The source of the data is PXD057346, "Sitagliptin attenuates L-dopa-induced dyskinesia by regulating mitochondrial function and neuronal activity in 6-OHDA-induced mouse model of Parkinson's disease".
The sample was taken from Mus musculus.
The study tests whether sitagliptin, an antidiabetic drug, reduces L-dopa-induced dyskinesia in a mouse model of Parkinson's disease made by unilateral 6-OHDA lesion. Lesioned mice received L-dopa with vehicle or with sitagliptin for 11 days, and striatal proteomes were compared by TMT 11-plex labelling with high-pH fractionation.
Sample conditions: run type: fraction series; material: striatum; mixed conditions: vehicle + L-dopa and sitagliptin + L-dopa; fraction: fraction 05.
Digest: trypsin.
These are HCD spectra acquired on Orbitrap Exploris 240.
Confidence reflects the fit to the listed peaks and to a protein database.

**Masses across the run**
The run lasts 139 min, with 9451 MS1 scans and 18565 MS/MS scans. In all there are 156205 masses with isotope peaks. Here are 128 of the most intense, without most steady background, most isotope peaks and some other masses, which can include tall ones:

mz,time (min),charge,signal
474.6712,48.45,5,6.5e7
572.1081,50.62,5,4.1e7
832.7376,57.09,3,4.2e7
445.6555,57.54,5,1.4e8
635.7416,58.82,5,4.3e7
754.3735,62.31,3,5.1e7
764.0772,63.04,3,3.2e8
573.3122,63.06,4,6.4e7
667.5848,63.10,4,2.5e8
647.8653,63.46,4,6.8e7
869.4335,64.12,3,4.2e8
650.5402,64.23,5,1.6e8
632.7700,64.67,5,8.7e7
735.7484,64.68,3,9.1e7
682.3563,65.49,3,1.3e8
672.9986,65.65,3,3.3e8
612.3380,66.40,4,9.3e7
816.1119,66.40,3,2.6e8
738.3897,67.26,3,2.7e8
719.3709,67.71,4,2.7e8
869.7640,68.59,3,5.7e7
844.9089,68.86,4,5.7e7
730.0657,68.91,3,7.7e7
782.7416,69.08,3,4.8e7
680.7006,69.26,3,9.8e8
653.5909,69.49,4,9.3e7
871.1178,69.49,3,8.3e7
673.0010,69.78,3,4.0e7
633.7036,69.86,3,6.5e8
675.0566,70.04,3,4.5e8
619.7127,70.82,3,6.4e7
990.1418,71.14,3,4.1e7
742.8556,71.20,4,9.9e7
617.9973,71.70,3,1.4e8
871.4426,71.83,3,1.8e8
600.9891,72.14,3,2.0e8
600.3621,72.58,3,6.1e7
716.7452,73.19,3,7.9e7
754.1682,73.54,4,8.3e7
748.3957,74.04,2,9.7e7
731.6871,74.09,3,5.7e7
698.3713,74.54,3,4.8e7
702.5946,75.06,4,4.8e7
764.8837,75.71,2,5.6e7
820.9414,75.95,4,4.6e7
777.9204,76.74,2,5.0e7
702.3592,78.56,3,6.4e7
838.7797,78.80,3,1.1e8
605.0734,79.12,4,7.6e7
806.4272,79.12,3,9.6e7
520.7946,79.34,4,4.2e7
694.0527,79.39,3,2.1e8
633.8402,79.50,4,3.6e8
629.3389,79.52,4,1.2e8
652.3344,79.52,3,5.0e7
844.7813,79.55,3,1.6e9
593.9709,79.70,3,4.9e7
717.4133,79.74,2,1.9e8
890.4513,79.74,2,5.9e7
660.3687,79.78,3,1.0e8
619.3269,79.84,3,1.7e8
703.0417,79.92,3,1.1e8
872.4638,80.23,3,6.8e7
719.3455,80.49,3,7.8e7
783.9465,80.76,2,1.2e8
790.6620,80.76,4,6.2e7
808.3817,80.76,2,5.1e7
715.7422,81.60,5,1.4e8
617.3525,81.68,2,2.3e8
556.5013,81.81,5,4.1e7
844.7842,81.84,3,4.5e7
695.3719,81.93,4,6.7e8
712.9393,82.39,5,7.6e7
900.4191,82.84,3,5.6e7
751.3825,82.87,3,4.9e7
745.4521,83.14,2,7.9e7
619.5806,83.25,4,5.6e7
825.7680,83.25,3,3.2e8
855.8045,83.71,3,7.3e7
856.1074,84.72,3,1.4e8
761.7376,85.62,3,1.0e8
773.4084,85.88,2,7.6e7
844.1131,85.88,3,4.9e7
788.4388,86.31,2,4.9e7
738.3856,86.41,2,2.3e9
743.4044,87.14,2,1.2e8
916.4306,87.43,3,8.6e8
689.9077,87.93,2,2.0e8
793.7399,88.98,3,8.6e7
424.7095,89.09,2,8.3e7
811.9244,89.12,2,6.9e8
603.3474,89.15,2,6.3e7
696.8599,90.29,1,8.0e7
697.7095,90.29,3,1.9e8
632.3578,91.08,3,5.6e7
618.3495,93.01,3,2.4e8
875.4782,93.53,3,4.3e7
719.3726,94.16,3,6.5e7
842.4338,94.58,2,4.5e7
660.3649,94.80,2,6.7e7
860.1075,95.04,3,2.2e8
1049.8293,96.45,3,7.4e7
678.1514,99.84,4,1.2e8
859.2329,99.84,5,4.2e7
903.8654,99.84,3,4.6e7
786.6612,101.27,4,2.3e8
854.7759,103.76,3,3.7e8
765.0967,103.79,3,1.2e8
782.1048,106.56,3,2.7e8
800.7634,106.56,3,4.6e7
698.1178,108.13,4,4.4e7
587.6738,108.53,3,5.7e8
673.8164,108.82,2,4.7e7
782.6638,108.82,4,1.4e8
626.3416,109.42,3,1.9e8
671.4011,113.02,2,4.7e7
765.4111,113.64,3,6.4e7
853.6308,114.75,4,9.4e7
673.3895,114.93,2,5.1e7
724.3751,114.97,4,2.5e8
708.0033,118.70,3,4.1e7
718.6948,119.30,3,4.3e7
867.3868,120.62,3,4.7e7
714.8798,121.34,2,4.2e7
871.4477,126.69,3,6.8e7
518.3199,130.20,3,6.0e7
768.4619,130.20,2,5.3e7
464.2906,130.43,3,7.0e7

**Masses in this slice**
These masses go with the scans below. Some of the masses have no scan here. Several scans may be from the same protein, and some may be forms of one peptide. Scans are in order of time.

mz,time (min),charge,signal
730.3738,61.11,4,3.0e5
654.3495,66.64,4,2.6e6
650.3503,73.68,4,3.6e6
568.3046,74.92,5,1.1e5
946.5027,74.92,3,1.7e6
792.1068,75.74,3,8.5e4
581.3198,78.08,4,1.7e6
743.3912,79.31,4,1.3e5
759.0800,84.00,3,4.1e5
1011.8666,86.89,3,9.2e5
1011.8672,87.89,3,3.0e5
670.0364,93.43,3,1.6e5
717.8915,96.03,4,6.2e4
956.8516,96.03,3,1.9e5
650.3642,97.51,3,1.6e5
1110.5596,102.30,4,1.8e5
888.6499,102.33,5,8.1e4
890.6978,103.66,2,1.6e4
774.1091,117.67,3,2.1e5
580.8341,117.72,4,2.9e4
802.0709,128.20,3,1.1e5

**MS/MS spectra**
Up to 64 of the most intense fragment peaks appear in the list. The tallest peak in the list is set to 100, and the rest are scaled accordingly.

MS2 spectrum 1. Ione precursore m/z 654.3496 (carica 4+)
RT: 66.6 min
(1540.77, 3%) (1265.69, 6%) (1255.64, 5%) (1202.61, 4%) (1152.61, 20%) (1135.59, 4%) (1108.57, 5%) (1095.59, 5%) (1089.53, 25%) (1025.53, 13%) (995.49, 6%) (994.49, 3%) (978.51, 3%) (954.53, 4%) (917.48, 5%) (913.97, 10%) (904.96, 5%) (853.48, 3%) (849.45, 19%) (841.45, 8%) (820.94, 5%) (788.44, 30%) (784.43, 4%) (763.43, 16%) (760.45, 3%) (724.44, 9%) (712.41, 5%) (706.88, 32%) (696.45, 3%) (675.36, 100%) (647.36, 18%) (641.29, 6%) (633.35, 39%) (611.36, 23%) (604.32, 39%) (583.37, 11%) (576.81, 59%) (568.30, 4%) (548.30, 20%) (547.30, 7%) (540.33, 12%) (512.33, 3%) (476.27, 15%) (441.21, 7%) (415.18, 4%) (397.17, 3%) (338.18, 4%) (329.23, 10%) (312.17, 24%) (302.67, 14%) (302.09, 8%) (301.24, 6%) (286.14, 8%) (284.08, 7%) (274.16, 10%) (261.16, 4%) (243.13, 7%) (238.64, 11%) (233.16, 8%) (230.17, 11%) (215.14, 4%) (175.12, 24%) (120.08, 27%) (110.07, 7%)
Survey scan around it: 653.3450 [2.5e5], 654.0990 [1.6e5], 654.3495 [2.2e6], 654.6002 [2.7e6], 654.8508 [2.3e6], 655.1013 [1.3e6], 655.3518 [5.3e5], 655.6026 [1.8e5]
Explained peaks:
175.12 → y(1) +R
312.17 → y(2) +H
441.21 → y(3) +E
641.29 → y(5) +AE
1095.59 → y(7) +PK(tmt)
548.30 → y(7)++
1152.61 → y(8) +G
576.81 → y(8)++
1265.69 → y(9) +I
633.35 → y(9)++
706.88 → y(10)++ +F
763.43 → y(11)++ +L
820.94 → y(12)++ +D
849.45 → y(13)++ +G
913.97 → y(14)++ +E
329.23 → b(1) +(tmt)-V
476.27 → b(2) +M(ox)
547.30 → b(3) +A
604.32 → b(4) +G
675.36 → b(5) +A
788.44 → b(6) +L
917.48 → b(7) +E
1089.53 → b(9) +GD
1202.61 → b(10) +L
1135.59 → y(8)-NH3
568.30 → y(8)-NH3++
904.96 → y(14)-H2O++
1025.53 → y(17)-H2O++
540.33 → b(4)-CH4SO
611.36 → b(5)-CH4SO
724.44 → b(6)-CH4SO
853.48 → b(7)-CH4SO
301.24 → a(1)
647.36 → a(5)
760.45 → a(6)
215.14 → internal LE-CO
233.16 → internal LF-CO
243.13 → internal LE
261.16 → internal LF
284.08 → internal EGD-H2O
286.14 → internal GDL
302.09 → internal EGD
415.18 → internal LEGD
512.33 → internal GPK(tmt)
583.37 → internal GPK(tmt)A
784.43 → internal PK(tmt)AEE
110.07 → immonium H
120.08 → immonium F
230.17 → intact tag
Putative IDs:
1) (tmt)-VM(ox)AGALEGDLFIGPK(tmt)AEEHR (prob. 50%)
2) (tmt)-VM(ox)AGALEGDIFIGPK(tmt)AEEHR (prob. 50%)
Protein: Beta-centractin (Actr1b, Q8R5C5) (or a close relative)

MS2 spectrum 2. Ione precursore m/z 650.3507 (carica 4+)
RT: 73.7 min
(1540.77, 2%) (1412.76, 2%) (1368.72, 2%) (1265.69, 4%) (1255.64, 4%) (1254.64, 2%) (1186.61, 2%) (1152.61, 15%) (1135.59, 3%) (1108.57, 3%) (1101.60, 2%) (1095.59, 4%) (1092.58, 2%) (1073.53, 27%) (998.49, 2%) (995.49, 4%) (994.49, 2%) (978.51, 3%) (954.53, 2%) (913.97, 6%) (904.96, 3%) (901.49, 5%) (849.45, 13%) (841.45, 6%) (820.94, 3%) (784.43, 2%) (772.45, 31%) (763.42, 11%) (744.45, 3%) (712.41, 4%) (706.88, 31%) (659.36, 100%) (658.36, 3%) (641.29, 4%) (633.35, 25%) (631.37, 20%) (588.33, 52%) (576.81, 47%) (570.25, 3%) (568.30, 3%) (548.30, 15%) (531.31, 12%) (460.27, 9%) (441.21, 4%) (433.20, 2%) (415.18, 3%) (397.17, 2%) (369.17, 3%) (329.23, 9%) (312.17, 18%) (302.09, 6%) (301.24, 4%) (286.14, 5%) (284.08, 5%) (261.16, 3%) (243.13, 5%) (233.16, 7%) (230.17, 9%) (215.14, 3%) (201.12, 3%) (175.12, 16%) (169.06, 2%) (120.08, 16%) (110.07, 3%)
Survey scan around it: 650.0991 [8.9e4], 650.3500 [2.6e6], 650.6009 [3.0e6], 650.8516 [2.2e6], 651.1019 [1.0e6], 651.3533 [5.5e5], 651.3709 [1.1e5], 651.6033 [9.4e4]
Explained peaks:
175.12 → y(1) +R
312.17 → y(2) +H
441.21 → y(3) +E
570.25 → y(4) +E
641.29 → y(5) +A
1095.59 → y(7) +PK(tmt)
548.30 → y(7)++
1152.61 → y(8) +G
576.81 → y(8)++
1265.69 → y(9) +I
633.35 → y(9)++
1412.76 → y(10) +F
706.88 → y(10)++
763.42 → y(11)++ +L
820.94 → y(12)++ +D
849.45 → y(13)++ +G
913.97 → y(14)++ +E
329.23 → b(1) +(tmt)-V
460.27 → b(2) +M
531.31 → b(3) +A
588.33 → b(4) +G
659.36 → b(5) +A
772.45 → b(6) +L
901.49 → b(7) +E
1073.53 → b(9) +GD
1186.61 → b(10) +L
568.30 → y(8)-NH3++
904.96 → y(14)-H2O++
301.24 → a(1)
631.37 → a(5)
744.45 → a(6)
215.14 → internal LE-CO
233.16 → internal LF-CO
243.13 → internal LE
261.16 → internal LF
284.08 → internal EGD-H2O
286.14 → internal GDL
302.09 → internal EGD
415.18 → internal LEGD
433.20 → internal GDLF
784.43 → internal PK(tmt)AEE
110.07 → immonium H
120.08 → immonium F
230.17 → intact tag
Putative IDs:
1) (tmt)-VMAGALEGDLFIGPK(tmt)AEEHR (prob. 50%)
2) (tmt)-VMAGALEGDIFIGPK(tmt)AEEHR (prob. 50%)
Protein: Beta-centractin (Actr1b, Q8R5C5) (or a close relative)

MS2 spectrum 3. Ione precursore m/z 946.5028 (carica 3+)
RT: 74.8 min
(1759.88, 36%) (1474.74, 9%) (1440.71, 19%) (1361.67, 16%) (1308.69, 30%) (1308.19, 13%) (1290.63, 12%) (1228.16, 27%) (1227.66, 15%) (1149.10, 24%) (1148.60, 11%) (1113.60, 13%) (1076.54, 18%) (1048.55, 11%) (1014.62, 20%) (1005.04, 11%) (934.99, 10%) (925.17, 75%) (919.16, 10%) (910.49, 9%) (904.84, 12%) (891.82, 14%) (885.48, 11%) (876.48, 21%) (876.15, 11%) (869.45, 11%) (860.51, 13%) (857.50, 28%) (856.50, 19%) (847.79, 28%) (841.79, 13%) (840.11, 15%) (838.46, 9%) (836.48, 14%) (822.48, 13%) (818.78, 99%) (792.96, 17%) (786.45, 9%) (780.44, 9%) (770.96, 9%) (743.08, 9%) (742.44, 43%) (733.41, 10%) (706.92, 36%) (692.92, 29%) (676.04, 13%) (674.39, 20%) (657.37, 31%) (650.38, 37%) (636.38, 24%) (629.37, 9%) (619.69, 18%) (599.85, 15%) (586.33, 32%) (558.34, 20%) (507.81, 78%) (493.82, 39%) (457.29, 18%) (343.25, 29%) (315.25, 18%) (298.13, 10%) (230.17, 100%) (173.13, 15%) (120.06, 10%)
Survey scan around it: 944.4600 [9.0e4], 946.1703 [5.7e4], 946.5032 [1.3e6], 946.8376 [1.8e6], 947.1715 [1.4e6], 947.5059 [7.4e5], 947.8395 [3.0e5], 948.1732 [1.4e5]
Explained peaks:
120.06 → y(1) +T
343.25 → b(1) +(tmt)-L
457.29 → b(2) +N
586.33 → b(3) +E
657.37 → b(4) +A
1014.62 → b(5) +K(tmt)
507.81 → b(5)++
599.85 → b(7)++ +PS
650.38 → b(8)++ +T
706.92 → b(9)++ +I
742.44 → b(10)++ +A
792.96 → b(11)++ +T
836.48 → b(12)++ +S
1290.63 → y(12)-CH4SO
1361.67 → y(13)-CH4SO
1759.88 → y(17)-CH4SO
315.25 → a(1)
558.34 → a(3)
629.37 → a(4)
925.17 → prec-CH4SO+++
230.17 → intact tag
Putative IDs:
1) (tmt)-LNEAK(tmt)PSTIATSM(ox)RDSLIDSLT (prob. 99%)
Protein: Eukaryotic translation initiation factor 6 (Eif6, O55135)

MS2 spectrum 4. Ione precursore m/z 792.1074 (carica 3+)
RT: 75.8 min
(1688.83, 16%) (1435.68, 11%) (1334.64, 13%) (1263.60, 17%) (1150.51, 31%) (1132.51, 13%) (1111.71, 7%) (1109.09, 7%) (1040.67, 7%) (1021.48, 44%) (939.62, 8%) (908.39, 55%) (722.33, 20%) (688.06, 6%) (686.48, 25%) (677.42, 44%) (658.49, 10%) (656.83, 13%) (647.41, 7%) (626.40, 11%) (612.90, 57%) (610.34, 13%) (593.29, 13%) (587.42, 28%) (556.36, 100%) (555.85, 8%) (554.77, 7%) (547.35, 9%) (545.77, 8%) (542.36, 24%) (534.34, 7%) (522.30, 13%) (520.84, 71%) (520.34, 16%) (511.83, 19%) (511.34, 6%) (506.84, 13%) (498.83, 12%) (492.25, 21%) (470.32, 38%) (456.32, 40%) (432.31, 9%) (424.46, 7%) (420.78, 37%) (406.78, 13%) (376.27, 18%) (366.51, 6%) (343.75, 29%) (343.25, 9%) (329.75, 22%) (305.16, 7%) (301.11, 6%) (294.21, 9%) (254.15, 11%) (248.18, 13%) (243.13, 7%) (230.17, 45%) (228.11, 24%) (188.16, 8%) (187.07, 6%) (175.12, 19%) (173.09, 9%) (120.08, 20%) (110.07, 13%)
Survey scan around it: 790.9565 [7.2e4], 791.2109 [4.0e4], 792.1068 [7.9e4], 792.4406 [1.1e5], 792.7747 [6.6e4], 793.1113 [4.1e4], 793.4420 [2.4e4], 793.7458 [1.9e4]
Explained peaks: nothing assigned
Putative IDs: no confident match

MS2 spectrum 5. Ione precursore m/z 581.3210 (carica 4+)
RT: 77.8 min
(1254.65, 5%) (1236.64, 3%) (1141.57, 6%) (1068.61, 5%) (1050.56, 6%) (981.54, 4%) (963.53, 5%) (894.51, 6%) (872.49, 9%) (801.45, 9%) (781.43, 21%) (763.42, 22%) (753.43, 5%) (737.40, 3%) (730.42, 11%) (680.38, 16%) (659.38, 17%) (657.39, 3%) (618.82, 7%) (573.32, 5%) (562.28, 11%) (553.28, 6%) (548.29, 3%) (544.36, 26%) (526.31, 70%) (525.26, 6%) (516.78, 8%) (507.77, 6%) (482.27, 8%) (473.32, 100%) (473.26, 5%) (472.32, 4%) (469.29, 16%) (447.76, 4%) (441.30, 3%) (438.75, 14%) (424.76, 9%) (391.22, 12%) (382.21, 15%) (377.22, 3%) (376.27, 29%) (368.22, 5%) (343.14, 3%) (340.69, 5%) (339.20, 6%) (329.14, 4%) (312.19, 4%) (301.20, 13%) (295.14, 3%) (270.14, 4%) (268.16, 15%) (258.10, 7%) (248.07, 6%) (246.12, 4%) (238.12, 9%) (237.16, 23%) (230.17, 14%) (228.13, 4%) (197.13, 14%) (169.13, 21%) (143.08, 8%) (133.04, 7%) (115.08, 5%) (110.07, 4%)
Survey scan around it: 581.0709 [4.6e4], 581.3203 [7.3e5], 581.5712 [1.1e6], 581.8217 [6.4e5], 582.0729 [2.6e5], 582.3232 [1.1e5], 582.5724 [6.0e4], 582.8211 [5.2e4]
Explained peaks:
376.27 → y(1) +K(tmt)
473.32 → y(2) +P
237.16 → y(2)++
544.36 → y(3) +A
659.38 → y(4) +D
730.42 → y(5) +A
801.45 → y(6) +A
872.49 → y(7) +A
1068.61 → y(9) +PV
301.20 → b(1) +(tmt)-A
469.29 → b(3) +PA
526.31 → b(4) +G
680.38 → b(6) +PG
781.43 → b(7) +T
894.51 → b(8) +L
981.54 → b(9) +S
1141.57 → b(10) +C(cam)
1254.65 → b(11) +L
763.42 → b(7)-H2O
963.53 → b(9)-H2O
1236.64 → b(11)-H2O
441.30 → a(3)
753.43 → a(7)
115.08 → internal AA-CO
143.08 → internal AA
169.13 → internal PV-CO
197.13 → internal PV
248.07 → internal SC(cam)
258.10 → internal AAD
268.16 → internal PVA
329.14 → internal AAAD
339.20 → internal PVAA
525.26 → internal PVAAAD
133.04 → immonium C(cam)
230.17 → intact tag
Putative IDs:
1) (tmt)-APAGPGTLSC(cam)LPVAAADAPK(tmt) (prob. 99%)
Protein: Rho GTPase-activating protein 20 (Arhgap20, Q6IFT4)

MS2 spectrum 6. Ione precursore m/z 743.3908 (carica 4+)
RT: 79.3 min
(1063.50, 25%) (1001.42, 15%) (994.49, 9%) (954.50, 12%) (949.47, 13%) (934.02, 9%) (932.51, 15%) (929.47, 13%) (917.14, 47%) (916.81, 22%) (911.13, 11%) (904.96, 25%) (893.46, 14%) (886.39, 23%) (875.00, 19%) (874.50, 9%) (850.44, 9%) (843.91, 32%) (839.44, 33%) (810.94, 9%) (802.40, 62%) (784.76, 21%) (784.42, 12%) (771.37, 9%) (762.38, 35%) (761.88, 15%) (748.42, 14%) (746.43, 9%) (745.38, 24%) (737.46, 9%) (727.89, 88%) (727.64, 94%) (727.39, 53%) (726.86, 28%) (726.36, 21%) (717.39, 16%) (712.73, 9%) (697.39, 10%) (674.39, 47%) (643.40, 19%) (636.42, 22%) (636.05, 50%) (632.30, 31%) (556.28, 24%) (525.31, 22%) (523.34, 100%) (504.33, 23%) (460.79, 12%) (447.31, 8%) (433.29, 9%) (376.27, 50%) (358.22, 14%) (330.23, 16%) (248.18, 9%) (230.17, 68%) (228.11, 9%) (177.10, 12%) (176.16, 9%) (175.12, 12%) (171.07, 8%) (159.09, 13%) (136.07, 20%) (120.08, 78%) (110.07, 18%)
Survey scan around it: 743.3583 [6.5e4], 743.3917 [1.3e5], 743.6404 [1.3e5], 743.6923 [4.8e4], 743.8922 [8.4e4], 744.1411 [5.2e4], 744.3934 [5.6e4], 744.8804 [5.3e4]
Explained peaks:
376.27 → y(1) +K(tmt)
447.31 → y(2) +A
504.33 → y(3) +G
460.79 → y(6)++ +FIR
525.31 → y(7)++ +E
746.43 → y(11)++
636.05 → y(13)+++ +GK(tmt)
674.39 → y(14)+++ +D
712.73 → y(15)+++ +N(deam)
784.42 → y(17)+++ +TN
358.22 → b(1) +(tmt)-Q
643.40 → y(4)-NH3
556.28 → b(3)-CH4SO
771.37 → b(5)-CH4SO
886.39 → b(6)-CH4SO
1001.42 → b(7)-CH4SO
330.23 → a(1)
727.39 → prec-CH4SO++++
120.08 → immonium F
230.17 → intact tag
727.64 → prec-CH4SO++++ isotope
727.89 → prec-CH4SO++++ 2nd isotope
784.76 → y(17)+++ isotope
Putative IDs:
1) (tmt)-QM(ox)DTNN(deam)DGK(tmt)LSLEEFIRGAK(tmt) (prob. 45%)
2) (tmt)-QM(ox)DTN(deam)NDGK(tmt)LSLEEFIRGAK(tmt) (prob. 45%)
Protein: Neuron-specific calcium-binding protein hippocalcin (Hpca, P84075)

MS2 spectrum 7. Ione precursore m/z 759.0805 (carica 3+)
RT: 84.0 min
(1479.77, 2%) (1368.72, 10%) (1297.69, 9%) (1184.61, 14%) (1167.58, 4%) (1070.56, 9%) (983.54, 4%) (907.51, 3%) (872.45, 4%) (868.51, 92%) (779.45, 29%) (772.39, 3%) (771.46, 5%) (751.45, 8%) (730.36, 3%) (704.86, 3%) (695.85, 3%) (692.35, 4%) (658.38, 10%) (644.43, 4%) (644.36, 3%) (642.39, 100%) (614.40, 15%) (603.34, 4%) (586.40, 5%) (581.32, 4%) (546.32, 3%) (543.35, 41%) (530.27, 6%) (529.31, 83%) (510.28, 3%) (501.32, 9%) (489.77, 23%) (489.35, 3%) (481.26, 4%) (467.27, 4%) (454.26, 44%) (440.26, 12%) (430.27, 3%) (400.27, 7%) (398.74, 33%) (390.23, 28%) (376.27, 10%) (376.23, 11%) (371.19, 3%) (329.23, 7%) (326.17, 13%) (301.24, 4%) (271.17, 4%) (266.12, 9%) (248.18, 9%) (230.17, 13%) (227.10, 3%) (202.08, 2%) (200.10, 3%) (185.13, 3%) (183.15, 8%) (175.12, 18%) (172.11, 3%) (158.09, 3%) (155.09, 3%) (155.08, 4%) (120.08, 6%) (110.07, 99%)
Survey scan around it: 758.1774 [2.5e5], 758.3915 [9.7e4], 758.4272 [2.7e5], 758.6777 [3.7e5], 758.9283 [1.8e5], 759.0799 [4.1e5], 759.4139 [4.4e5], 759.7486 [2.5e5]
Explained peaks:
175.12 → y(1) +R
430.27 → y(4) +AAL
543.35 → y(5) +L
658.38 → y(6) +D
771.46 → y(7) +I
868.51 → y(8) +P
983.54 → y(9) +D
1070.56 → y(10) +S
1184.61 → y(11) +N
1297.69 → y(12) +L
1368.72 → y(13) +A
329.23 → b(1) +(tmt)-V
400.27 → b(2) +A
529.31 → b(3) +E
642.39 → b(4) +I
779.45 → b(5) +H
390.23 → b(5)++
907.51 → b(6) +Q
454.26 → b(6)++
489.77 → b(7)++ +A
546.32 → b(8)++ +L
603.34 → b(9)++ +N
158.09 → y(1)-NH3
271.17 → y(2)-NH3
1167.58 → y(11)-NH3
1479.77 → y(14)-NH3
481.26 → b(7)-NH3++
695.85 → b(11)-NH3++
301.24 → a(1)
501.32 → a(3)
614.40 → a(4)
751.45 → a(5)
172.11 → internal QA-CO
185.13 → internal AL
200.10 → internal QA
202.08 → internal NS
266.12 → internal HQ
326.17 → internal DPI
371.19 → internal DLAA
510.28 → internal PIDLA
581.32 → internal PIDLAA
110.07 → immonium H
230.17 → intact tag
Putative IDs:
1) (tmt)-VAEIHQALNSDPIDLAALR (prob. 99%)
Protein: TBC1 domain family member 20 (Tbc1d20, Q9D9I4)

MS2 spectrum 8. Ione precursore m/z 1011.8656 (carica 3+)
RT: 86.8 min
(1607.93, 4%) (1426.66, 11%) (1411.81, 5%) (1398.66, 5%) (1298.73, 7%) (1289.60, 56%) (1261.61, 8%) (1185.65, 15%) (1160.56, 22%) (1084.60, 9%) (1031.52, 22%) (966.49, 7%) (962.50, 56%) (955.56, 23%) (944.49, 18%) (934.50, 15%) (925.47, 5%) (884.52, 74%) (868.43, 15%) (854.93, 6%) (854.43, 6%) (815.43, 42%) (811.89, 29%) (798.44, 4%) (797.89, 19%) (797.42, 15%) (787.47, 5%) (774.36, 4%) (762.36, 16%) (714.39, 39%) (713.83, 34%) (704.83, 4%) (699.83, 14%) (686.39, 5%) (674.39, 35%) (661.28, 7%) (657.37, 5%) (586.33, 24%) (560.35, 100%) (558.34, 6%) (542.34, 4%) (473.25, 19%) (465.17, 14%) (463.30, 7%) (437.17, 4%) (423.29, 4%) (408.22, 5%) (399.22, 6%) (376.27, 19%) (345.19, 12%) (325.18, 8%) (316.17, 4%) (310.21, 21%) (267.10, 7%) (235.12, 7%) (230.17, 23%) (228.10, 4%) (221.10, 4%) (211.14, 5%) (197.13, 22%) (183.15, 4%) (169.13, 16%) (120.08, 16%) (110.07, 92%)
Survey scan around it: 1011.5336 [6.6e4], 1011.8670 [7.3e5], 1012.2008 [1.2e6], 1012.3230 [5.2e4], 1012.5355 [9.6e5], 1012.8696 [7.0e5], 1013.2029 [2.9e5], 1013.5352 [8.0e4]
Explained peaks: nothing assigned
Putative IDs: not identified

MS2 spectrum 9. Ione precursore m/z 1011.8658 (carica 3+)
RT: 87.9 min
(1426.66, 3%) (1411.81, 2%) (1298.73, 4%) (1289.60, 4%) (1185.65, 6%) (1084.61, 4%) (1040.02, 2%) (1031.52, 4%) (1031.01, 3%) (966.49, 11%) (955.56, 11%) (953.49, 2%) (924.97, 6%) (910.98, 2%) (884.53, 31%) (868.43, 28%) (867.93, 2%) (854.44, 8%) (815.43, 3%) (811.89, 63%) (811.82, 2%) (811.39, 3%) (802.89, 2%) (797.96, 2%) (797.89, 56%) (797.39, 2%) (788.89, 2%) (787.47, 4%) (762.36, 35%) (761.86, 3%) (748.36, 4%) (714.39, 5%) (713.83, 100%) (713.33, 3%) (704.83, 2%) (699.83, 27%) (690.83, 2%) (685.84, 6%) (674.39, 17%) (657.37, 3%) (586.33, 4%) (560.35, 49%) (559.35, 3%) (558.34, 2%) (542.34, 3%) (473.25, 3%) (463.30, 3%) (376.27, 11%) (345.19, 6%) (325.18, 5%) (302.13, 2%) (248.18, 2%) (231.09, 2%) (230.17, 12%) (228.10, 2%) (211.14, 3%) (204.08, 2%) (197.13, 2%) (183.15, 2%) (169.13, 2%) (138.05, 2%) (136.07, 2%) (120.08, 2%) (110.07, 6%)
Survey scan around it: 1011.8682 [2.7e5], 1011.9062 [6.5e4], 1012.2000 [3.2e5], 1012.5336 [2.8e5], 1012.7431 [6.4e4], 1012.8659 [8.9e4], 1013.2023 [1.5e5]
Explained peaks:
376.27 → y(1) +K(tmt)
463.30 → y(2) +S
560.35 → y(3) +P
674.39 → y(4) +N
787.47 → y(5) +L
884.53 → y(6) +P
955.56 → y(7) +A
1084.61 → y(8) +E
1185.65 → y(9) +T
1298.73 → y(10) +L
1411.81 → y(11) +L
345.19 → b(1) +(tmt)-D
473.25 → b(2) +Q
586.33 → b(3) +L
714.39 → b(4) +Q
815.43 → b(5) +T
1031.52 → b(7) +FS(-h2o)
1289.60 → b(9) +EE
1426.66 → b(10) +H
713.83 → b(10)++
762.36 → b(11)++ +P
811.89 → b(12)++ +V
868.43 → b(13)++ +L
924.97 → b(14)++ +L
1040.02 → b(16)++ +TE
542.34 → y(3)-H2O
657.37 → y(4)-NH3
704.83 → b(10)-H2O++
802.89 → b(12)-H2O++
966.49 → b(15)-H2O++
1031.01 → b(16)-H2O++
558.34 → a(3)
169.13 → internal PV-CO
183.15 → internal PL-CO
197.13 → internal PV
211.14 → internal PL
231.09 → internal TE
302.13 → internal TEA
325.18 → internal PLN
110.07 → immonium H
120.08 → immonium F
230.17 → intact tag
Putative IDs:
1) (tmt)-DQLQTFS(-h2o)EEHPVLLTEAPLNPSK(tmt) (prob. 60%)
2) (tmt)-DQLQTFSE(-h2o)EHPVLLTEAPLNPSK(tmt) (prob. 10%)
3) (tmt)-DQLQTFSEE(-h2o)HPVLLTEAPLNPSK(tmt) (prob. 10%)
Protein: Beta-centractin (Actr1b, Q8R5C5)

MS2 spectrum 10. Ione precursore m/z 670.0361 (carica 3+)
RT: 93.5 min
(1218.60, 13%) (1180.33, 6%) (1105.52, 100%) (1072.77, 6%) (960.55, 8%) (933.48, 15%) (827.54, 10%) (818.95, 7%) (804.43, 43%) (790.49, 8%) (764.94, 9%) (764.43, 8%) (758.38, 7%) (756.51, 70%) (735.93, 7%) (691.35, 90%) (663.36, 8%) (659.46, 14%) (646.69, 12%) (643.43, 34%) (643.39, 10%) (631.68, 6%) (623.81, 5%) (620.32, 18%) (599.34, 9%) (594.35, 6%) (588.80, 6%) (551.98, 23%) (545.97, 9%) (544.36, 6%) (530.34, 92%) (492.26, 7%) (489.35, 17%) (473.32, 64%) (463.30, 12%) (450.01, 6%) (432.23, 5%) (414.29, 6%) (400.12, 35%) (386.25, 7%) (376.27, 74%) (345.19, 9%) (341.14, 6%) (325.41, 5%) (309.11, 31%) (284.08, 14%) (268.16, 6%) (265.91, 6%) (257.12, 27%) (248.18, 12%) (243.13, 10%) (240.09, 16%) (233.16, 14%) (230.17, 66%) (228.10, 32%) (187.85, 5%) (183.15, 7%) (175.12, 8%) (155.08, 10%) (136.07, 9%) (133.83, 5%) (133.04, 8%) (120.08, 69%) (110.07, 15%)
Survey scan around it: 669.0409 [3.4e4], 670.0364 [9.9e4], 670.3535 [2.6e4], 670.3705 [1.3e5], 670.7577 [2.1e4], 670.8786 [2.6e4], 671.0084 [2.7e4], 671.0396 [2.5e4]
Explained peaks:
376.27 → y(1) +K(tmt)
473.32 → y(2) +P
530.34 → y(3) +G
643.43 → y(4) +I
790.49 → y(5) +F
492.26 → b(2) +(tmt)-VM(diox)
620.32 → b(4) +AG
691.35 → b(5) +A
804.43 → b(6) +L
933.48 → b(7) +E
1105.52 → b(9) +GD
1218.60 → b(10) +L
663.36 → a(5)
155.08 → internal GP
243.13 → internal LE
268.16 → internal IGP
120.08 → immonium F
230.17 → intact tag
Putative IDs:
1) (tmt)-VM(diox)AGALEGDLFIGPK(tmt) (prob. 55%)
2) (tmt)-VM(diox)AGALEGDIFIGPK(tmt) (prob. 30%)
Protein: Beta-centractin (Actr1b, Q8R5C5) (or a close relative)

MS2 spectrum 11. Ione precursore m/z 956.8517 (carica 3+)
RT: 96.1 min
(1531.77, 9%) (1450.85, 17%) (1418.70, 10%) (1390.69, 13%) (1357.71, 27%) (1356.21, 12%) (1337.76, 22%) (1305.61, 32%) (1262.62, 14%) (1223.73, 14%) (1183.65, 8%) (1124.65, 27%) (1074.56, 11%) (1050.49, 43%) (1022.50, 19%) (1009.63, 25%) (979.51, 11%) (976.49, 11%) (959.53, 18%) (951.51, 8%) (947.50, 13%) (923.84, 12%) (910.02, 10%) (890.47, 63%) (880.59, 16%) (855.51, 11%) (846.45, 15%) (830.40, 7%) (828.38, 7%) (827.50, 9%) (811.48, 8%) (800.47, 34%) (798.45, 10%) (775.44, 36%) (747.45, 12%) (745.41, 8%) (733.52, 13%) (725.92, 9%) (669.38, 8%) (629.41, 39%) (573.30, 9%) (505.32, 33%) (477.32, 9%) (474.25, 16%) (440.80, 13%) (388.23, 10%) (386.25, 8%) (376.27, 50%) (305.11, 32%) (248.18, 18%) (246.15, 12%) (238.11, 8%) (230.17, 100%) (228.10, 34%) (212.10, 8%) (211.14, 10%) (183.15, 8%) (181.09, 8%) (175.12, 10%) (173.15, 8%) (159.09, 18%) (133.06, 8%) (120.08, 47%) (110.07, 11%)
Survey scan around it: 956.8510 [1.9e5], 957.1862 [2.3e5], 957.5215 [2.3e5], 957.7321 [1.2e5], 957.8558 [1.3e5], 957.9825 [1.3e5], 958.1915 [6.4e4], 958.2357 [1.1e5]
Explained peaks:
376.27 → y(1) +K(tmt)
733.52 → y(2) +K(tmt)
880.59 → y(3) +F
440.80 → y(3)++
1009.63 → y(4) +E
505.32 → y(4)++
1124.65 → y(5) +D
1223.73 → y(6) +V
1337.76 → y(7) +N
669.38 → y(7)++
1450.85 → y(8) +L
725.92 → y(8)++
910.02 → y(12)++
775.44 → b(4)
388.23 → b(4)++
890.47 → b(5) +D
1050.49 → b(6) +C(cam)
1305.61 → b(9) +PTG
1418.70 → b(10) +I
1531.77 → b(11) +L
747.45 → a(4)
1022.50 → a(6)
120.08 → immonium F
230.17 → intact tag
Putative IDs:
1) (tmt)-GFLK(succ)DC(cam)PTGILNVDEFK(tmt)K(tmt) (prob. 90%)
Protein: Neuron-specific calcium-binding protein hippocalcin (Hpca, P84075)

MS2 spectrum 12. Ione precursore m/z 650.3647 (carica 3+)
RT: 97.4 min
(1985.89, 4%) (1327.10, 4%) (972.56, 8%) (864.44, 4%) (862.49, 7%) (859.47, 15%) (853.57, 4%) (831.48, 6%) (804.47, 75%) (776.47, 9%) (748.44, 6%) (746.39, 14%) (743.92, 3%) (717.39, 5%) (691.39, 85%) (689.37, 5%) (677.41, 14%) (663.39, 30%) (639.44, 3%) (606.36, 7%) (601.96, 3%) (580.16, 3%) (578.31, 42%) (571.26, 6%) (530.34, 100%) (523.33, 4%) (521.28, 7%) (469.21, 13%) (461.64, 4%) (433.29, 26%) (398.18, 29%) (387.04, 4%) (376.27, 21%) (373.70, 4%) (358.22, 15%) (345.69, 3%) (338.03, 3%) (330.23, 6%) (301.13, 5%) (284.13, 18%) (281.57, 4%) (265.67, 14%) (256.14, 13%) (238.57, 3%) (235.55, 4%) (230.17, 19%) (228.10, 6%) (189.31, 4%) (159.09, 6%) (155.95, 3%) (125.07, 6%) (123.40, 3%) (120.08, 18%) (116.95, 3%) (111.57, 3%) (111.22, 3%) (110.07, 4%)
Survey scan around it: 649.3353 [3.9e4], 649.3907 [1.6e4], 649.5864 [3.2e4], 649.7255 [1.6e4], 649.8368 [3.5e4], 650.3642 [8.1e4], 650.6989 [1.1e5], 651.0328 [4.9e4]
Explained peaks:
376.27 → y(1) +K(tmt)
433.29 → y(2) +G
530.34 → y(3) +P
265.67 → y(3)++
677.41 → y(4) +F
748.44 → y(5) +A
862.49 → y(6) +N
358.22 → b(1) +(tmt)-Q
521.28 → b(2) +Y
578.31 → b(3) +G
691.39 → b(4) +I
804.47 → b(5) +I
330.23 → a(1)
663.39 → a(4)
776.47 → a(5)
256.14 → internal PW-CO
284.13 → internal PW
301.13 → internal WN
398.18 → internal PWN
469.21 → internal PWNA
120.08 → immonium F
159.09 → immonium W
230.17 → intact tag
Putative IDs:
1) (tmt)-QYGIIPWNAFPGK(tmt) (prob. 99%)
Protein: Neuronal membrane glycoprotein M6-b (Gpm6b, P35803)

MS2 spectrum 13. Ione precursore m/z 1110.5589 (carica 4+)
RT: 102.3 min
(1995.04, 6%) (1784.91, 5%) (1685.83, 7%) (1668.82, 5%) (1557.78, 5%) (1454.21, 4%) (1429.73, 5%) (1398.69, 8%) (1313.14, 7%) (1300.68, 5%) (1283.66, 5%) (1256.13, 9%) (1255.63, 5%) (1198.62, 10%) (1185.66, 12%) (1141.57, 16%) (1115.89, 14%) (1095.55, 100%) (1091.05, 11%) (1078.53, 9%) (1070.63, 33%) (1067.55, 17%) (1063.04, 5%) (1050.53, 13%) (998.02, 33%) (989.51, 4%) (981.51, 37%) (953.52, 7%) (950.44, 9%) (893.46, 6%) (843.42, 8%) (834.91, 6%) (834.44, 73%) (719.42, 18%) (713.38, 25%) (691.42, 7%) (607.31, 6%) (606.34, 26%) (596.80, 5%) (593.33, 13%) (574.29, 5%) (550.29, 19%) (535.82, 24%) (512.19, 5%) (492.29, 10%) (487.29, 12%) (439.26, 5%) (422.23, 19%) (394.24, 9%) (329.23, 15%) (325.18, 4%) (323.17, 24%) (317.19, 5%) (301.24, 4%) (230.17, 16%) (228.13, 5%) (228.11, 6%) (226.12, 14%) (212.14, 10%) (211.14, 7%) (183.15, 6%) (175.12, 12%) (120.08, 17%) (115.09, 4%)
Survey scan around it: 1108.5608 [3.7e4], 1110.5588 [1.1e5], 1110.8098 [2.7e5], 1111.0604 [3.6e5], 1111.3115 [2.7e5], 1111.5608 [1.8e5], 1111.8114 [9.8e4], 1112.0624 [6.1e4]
Explained peaks:
175.12 → y(1) +R
317.19 → y(3) +AA
487.29 → y(5) +AV
713.38 → y(7) +PE
1070.63 → y(8) +K(tmt)
535.82 → y(8)++
1185.66 → y(9) +D
593.33 → y(9)++
1300.68 → y(10) +D
1429.73 → y(11) +E
1557.78 → y(12) +Q
1685.83 → y(13) +Q
843.42 → y(13)++
1784.91 → y(14) +V
1995.04 → y(16) +PL
998.02 → y(16)++
1091.05 → y(18)++ +GE
1141.57 → y(19)++ +T
1255.63 → y(21)++ +DI
1313.14 → y(22)++ +D
329.23 → b(1) +(tmt)-V
492.29 → b(2) +Y
606.34 → b(3) +N
719.42 → b(4) +L
834.44 → b(5) +D
981.51 → b(6) +F
1095.55 → b(7) +N
1283.66 → y(10)-NH3
1668.82 → y(13)-NH3
834.91 → y(13)-NH3++
989.51 → y(16)-NH3++
1078.53 → b(7)-NH3
301.24 → a(1)
691.42 → a(4)
953.52 → a(6)
1067.55 → a(7)
183.15 → internal PL-CO
211.14 → internal PL
226.12 → internal PQ
228.13 → internal NL
323.17 → internal PPQ
325.18 → internal PQV
422.23 → internal PPQV
550.29 → internal PPQVQ
607.31 → internal PPQVQG
120.08 → immonium F
230.17 → intact tag
1256.13 → y(21)++ isotope
Putative IDs:
1) (tmt)-VYNLDFNPPQVQGIDDITGEPLVQQEDDK(tmt)PEAVAAR (prob. 99%)
Protein: Adenylate kinase 4, mitochondrial (Ak4, Q9WUR9)

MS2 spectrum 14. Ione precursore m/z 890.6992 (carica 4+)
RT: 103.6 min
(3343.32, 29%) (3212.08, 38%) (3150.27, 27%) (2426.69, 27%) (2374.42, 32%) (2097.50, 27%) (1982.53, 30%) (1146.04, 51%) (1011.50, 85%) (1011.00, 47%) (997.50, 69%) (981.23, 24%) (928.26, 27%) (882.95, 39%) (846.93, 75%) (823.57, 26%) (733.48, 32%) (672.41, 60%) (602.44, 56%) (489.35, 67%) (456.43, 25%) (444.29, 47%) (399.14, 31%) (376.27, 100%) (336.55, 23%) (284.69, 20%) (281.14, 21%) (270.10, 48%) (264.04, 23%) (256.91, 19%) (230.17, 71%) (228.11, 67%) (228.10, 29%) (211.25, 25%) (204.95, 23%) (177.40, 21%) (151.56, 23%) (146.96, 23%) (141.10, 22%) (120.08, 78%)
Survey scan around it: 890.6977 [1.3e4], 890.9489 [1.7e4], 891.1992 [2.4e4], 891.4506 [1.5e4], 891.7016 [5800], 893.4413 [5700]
Explained peaks:
376.27 → y(1) +K(tmt)
489.35 → y(2) +I
602.44 → y(3) +L
733.48 → y(4) +M
444.29 → b(2) +(tmt)-IT
672.41 → b(4) +LN(deam)
846.93 → b(14)++
1011.00 → b(17)++ +AQE
270.10 → internal PGD
399.14 → internal EPGD
120.08 → immonium F
230.17 → intact tag
1011.50 → b(17)++ isotope
Putative IDs:
1) (tmt)-ITLN(deam)NVGHLRGDGDAQEPGDEFFNMLIK(tmt) (prob. 85%)
Protein: G-protein-signaling modulator 1 (Gpsm1, Q6IR34)

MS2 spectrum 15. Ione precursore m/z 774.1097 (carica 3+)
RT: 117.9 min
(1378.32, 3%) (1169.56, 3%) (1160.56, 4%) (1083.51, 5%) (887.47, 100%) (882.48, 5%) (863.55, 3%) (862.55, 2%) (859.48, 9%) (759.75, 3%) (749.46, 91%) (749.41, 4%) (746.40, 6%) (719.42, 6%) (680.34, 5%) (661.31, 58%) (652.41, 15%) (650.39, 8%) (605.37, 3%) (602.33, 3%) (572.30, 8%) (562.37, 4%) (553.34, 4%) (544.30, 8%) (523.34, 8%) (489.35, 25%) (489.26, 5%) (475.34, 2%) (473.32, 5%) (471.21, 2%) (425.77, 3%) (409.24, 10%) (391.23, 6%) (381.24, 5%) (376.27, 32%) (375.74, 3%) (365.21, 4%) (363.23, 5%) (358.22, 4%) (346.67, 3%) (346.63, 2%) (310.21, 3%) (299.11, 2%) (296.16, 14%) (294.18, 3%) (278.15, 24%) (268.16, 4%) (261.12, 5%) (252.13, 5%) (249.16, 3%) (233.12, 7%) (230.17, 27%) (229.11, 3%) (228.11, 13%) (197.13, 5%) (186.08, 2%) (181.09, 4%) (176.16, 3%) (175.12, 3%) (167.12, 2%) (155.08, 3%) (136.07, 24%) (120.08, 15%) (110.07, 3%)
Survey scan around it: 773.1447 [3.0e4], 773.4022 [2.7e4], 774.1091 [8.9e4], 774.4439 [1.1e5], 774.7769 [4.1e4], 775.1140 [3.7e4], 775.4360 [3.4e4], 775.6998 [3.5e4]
Explained peaks:
376.27 → y(1) +K(tmt)
489.35 → y(2) +L
652.41 → y(3) +Y
749.46 → y(4) +P
862.55 → y(5) +I
358.22 → b(1) +(tmt)-Q
489.26 → b(2) +M
661.31 → b(4) +GD
887.47 → b(6) +LL
859.48 → a(6)
229.11 → internal DL
233.12 → internal PY-CO
261.12 → internal PY
278.15 → internal PPT-H2O
296.16 → internal PPT
409.24 → internal LPPT
572.30 → internal PPTIY
136.07 → immonium Y
230.17 → intact tag
863.55 → y(5) isotope
Putative IDs:
1) (tmt)-QMGDLLPPTIYIPYLK(tmt) (prob. 99%)
Protein: MKIAA0225 protein (Nup205, Q6ZQG1)

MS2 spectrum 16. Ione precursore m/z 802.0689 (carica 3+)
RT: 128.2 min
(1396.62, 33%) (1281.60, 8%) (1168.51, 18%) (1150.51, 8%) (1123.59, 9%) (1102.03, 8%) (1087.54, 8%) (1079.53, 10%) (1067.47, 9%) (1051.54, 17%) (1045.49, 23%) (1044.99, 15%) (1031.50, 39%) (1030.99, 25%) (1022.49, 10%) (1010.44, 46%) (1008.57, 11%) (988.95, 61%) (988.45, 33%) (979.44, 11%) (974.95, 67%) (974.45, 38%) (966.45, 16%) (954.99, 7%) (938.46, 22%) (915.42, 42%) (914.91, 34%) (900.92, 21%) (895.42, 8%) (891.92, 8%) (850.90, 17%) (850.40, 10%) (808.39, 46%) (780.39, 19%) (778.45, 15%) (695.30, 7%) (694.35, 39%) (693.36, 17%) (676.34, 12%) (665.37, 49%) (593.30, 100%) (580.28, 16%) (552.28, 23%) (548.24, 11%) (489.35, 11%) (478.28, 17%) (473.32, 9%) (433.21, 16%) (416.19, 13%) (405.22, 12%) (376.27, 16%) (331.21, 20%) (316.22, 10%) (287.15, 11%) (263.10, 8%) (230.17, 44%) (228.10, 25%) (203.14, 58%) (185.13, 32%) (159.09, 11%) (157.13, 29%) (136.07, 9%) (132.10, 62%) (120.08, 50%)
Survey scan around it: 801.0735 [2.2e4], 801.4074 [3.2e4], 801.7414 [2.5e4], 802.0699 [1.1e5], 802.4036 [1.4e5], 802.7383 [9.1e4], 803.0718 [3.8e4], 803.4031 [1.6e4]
Explained peaks:
132.10 → y(1) +L
203.14 → y(2) +A
316.22 → y(3) +I
1008.57 → y(8)
1123.59 → y(9) +D
331.21 → b(1) +(tmt)-T
478.28 → b(2) +F
593.30 → b(3) +D
694.35 → b(4) +T
808.39 → b(5) +N
895.42 → b(6) +S
1010.44 → b(7) +D
1067.47 → b(8) +G
1168.51 → b(9) +T
1281.60 → b(10) +I
1396.62 → b(11) +D
850.40 → b(13)++ +FR
914.91 → b(14)++ +E
988.45 → b(15)++ +F
1044.99 → b(16)++ +I
185.13 → y(2)-H2O
676.34 → b(4)-H2O
1150.51 → b(9)-H2O
979.44 → b(15)-H2O++
780.39 → a(5)
263.10 → internal FD
433.21 → internal FRE
548.24 → internal DFRE
580.28 → internal FREF
120.08 → immonium F
230.17 → intact tag
850.90 → b(13)++ isotope
915.42 → b(14)++ isotope
988.95 → b(15)++ isotope
1045.49 → b(16)++ isotope
Putative IDs:
1) (tmt)-TFDTNSDGTIDFREFIIAL (prob. 99%)
Protein: Neuron-specific calcium-binding protein hippocalcin (Hpca, P84075) (or a close relative)

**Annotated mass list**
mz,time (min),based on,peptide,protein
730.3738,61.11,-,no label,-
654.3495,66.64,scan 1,(tmt)-VM(ox)AGALEGDLFIGPK(tmt)AEEHR (I or L uncertain),Actr1b (or a close relative)
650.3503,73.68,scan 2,(tmt)-VMAGALEGDLFIGPK(tmt)AEEHR (I or L uncertain),Actr1b (or a close relative)
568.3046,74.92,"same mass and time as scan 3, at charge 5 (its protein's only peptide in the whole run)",(tmt)-LNEAK(tmt)PSTIATSM(ox)RDSLIDSLT,Eif6 (rests on one peptide)
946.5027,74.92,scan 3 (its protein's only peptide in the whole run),(tmt)-LNEAK(tmt)PSTIATSM(ox)RDSLIDSLT,Eif6 (rests on one peptide)
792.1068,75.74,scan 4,no label,-
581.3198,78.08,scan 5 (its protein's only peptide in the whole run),(tmt)-APAGPGTLSC(cam)LPVAAADAPK(tmt),Arhgap20 (rests on one peptide)
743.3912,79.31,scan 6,(tmt)-QM(ox)DTNN(deam)DGK(tmt)LSLEEFIRGAK(tmt) (site uncertain),Hpca
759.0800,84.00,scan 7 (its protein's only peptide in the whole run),(tmt)-VAEIHQALNSDPIDLAALR,Tbc1d20 (rests on one peptide)
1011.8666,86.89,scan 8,no label,-
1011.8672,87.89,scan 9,(tmt)-DQLQTFS(-h2o)EEHPVLLTEAPLNPSK(tmt) (site uncertain),Actr1b
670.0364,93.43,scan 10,(tmt)-VM(diox)AGALEGDLFIGPK(tmt) (I or L uncertain),Actr1b (or a close relative)
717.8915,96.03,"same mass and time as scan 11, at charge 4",(tmt)-GFLK(succ)DC(cam)PTGILNVDEFK(tmt)K(tmt),Hpca
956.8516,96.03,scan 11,(tmt)-GFLK(succ)DC(cam)PTGILNVDEFK(tmt)K(tmt),Hpca
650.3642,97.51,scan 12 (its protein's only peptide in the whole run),(tmt)-QYGIIPWNAFPGK(tmt),Gpm6b (rests on one peptide)
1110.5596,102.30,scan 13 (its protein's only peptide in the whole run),(tmt)-VYNLDFNPPQVQGIDDITGEPLVQQEDDK(tmt)PEAVAAR,Ak4 (rests on one peptide)
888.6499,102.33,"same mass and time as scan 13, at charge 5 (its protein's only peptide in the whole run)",(tmt)-VYNLDFNPPQVQGIDDITGEPLVQQEDDK(tmt)PEAVAAR,Ak4 (rests on one peptide)
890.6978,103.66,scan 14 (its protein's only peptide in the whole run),(tmt)-ITLN(deam)NVGHLRGDGDAQEPGDEFFNMLIK(tmt),Gpsm1 (rests on one peptide)
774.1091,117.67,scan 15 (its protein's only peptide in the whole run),(tmt)-QMGDLLPPTIYIPYLK(tmt),Nup205 (rests on one peptide)
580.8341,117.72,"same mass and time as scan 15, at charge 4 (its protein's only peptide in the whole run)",(tmt)-QMGDLLPPTIYIPYLK(tmt),Nup205 (rests on one peptide)
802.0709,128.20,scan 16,(tmt)-TFDTNSDGTIDFREFIIAL,Hpca (or a close relative)

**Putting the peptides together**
- Scans 1, 2, 9 and 10: 3 peptides of Beta-centractin (Actr1b, Q8R5C5). These scans cover residues 47-66 and 97-119 of its 376 residues. 2 of the peptides could also come from a close relative.
- Scans 6, 11 and 16: 3 peptides of Neuron-specific calcium-binding protein hippocalcin (Hpca, P84075). These scans cover residues 33-50, 71-89 and 155-174 of its 193 residues. 1 of the peptides could also come from a close relative.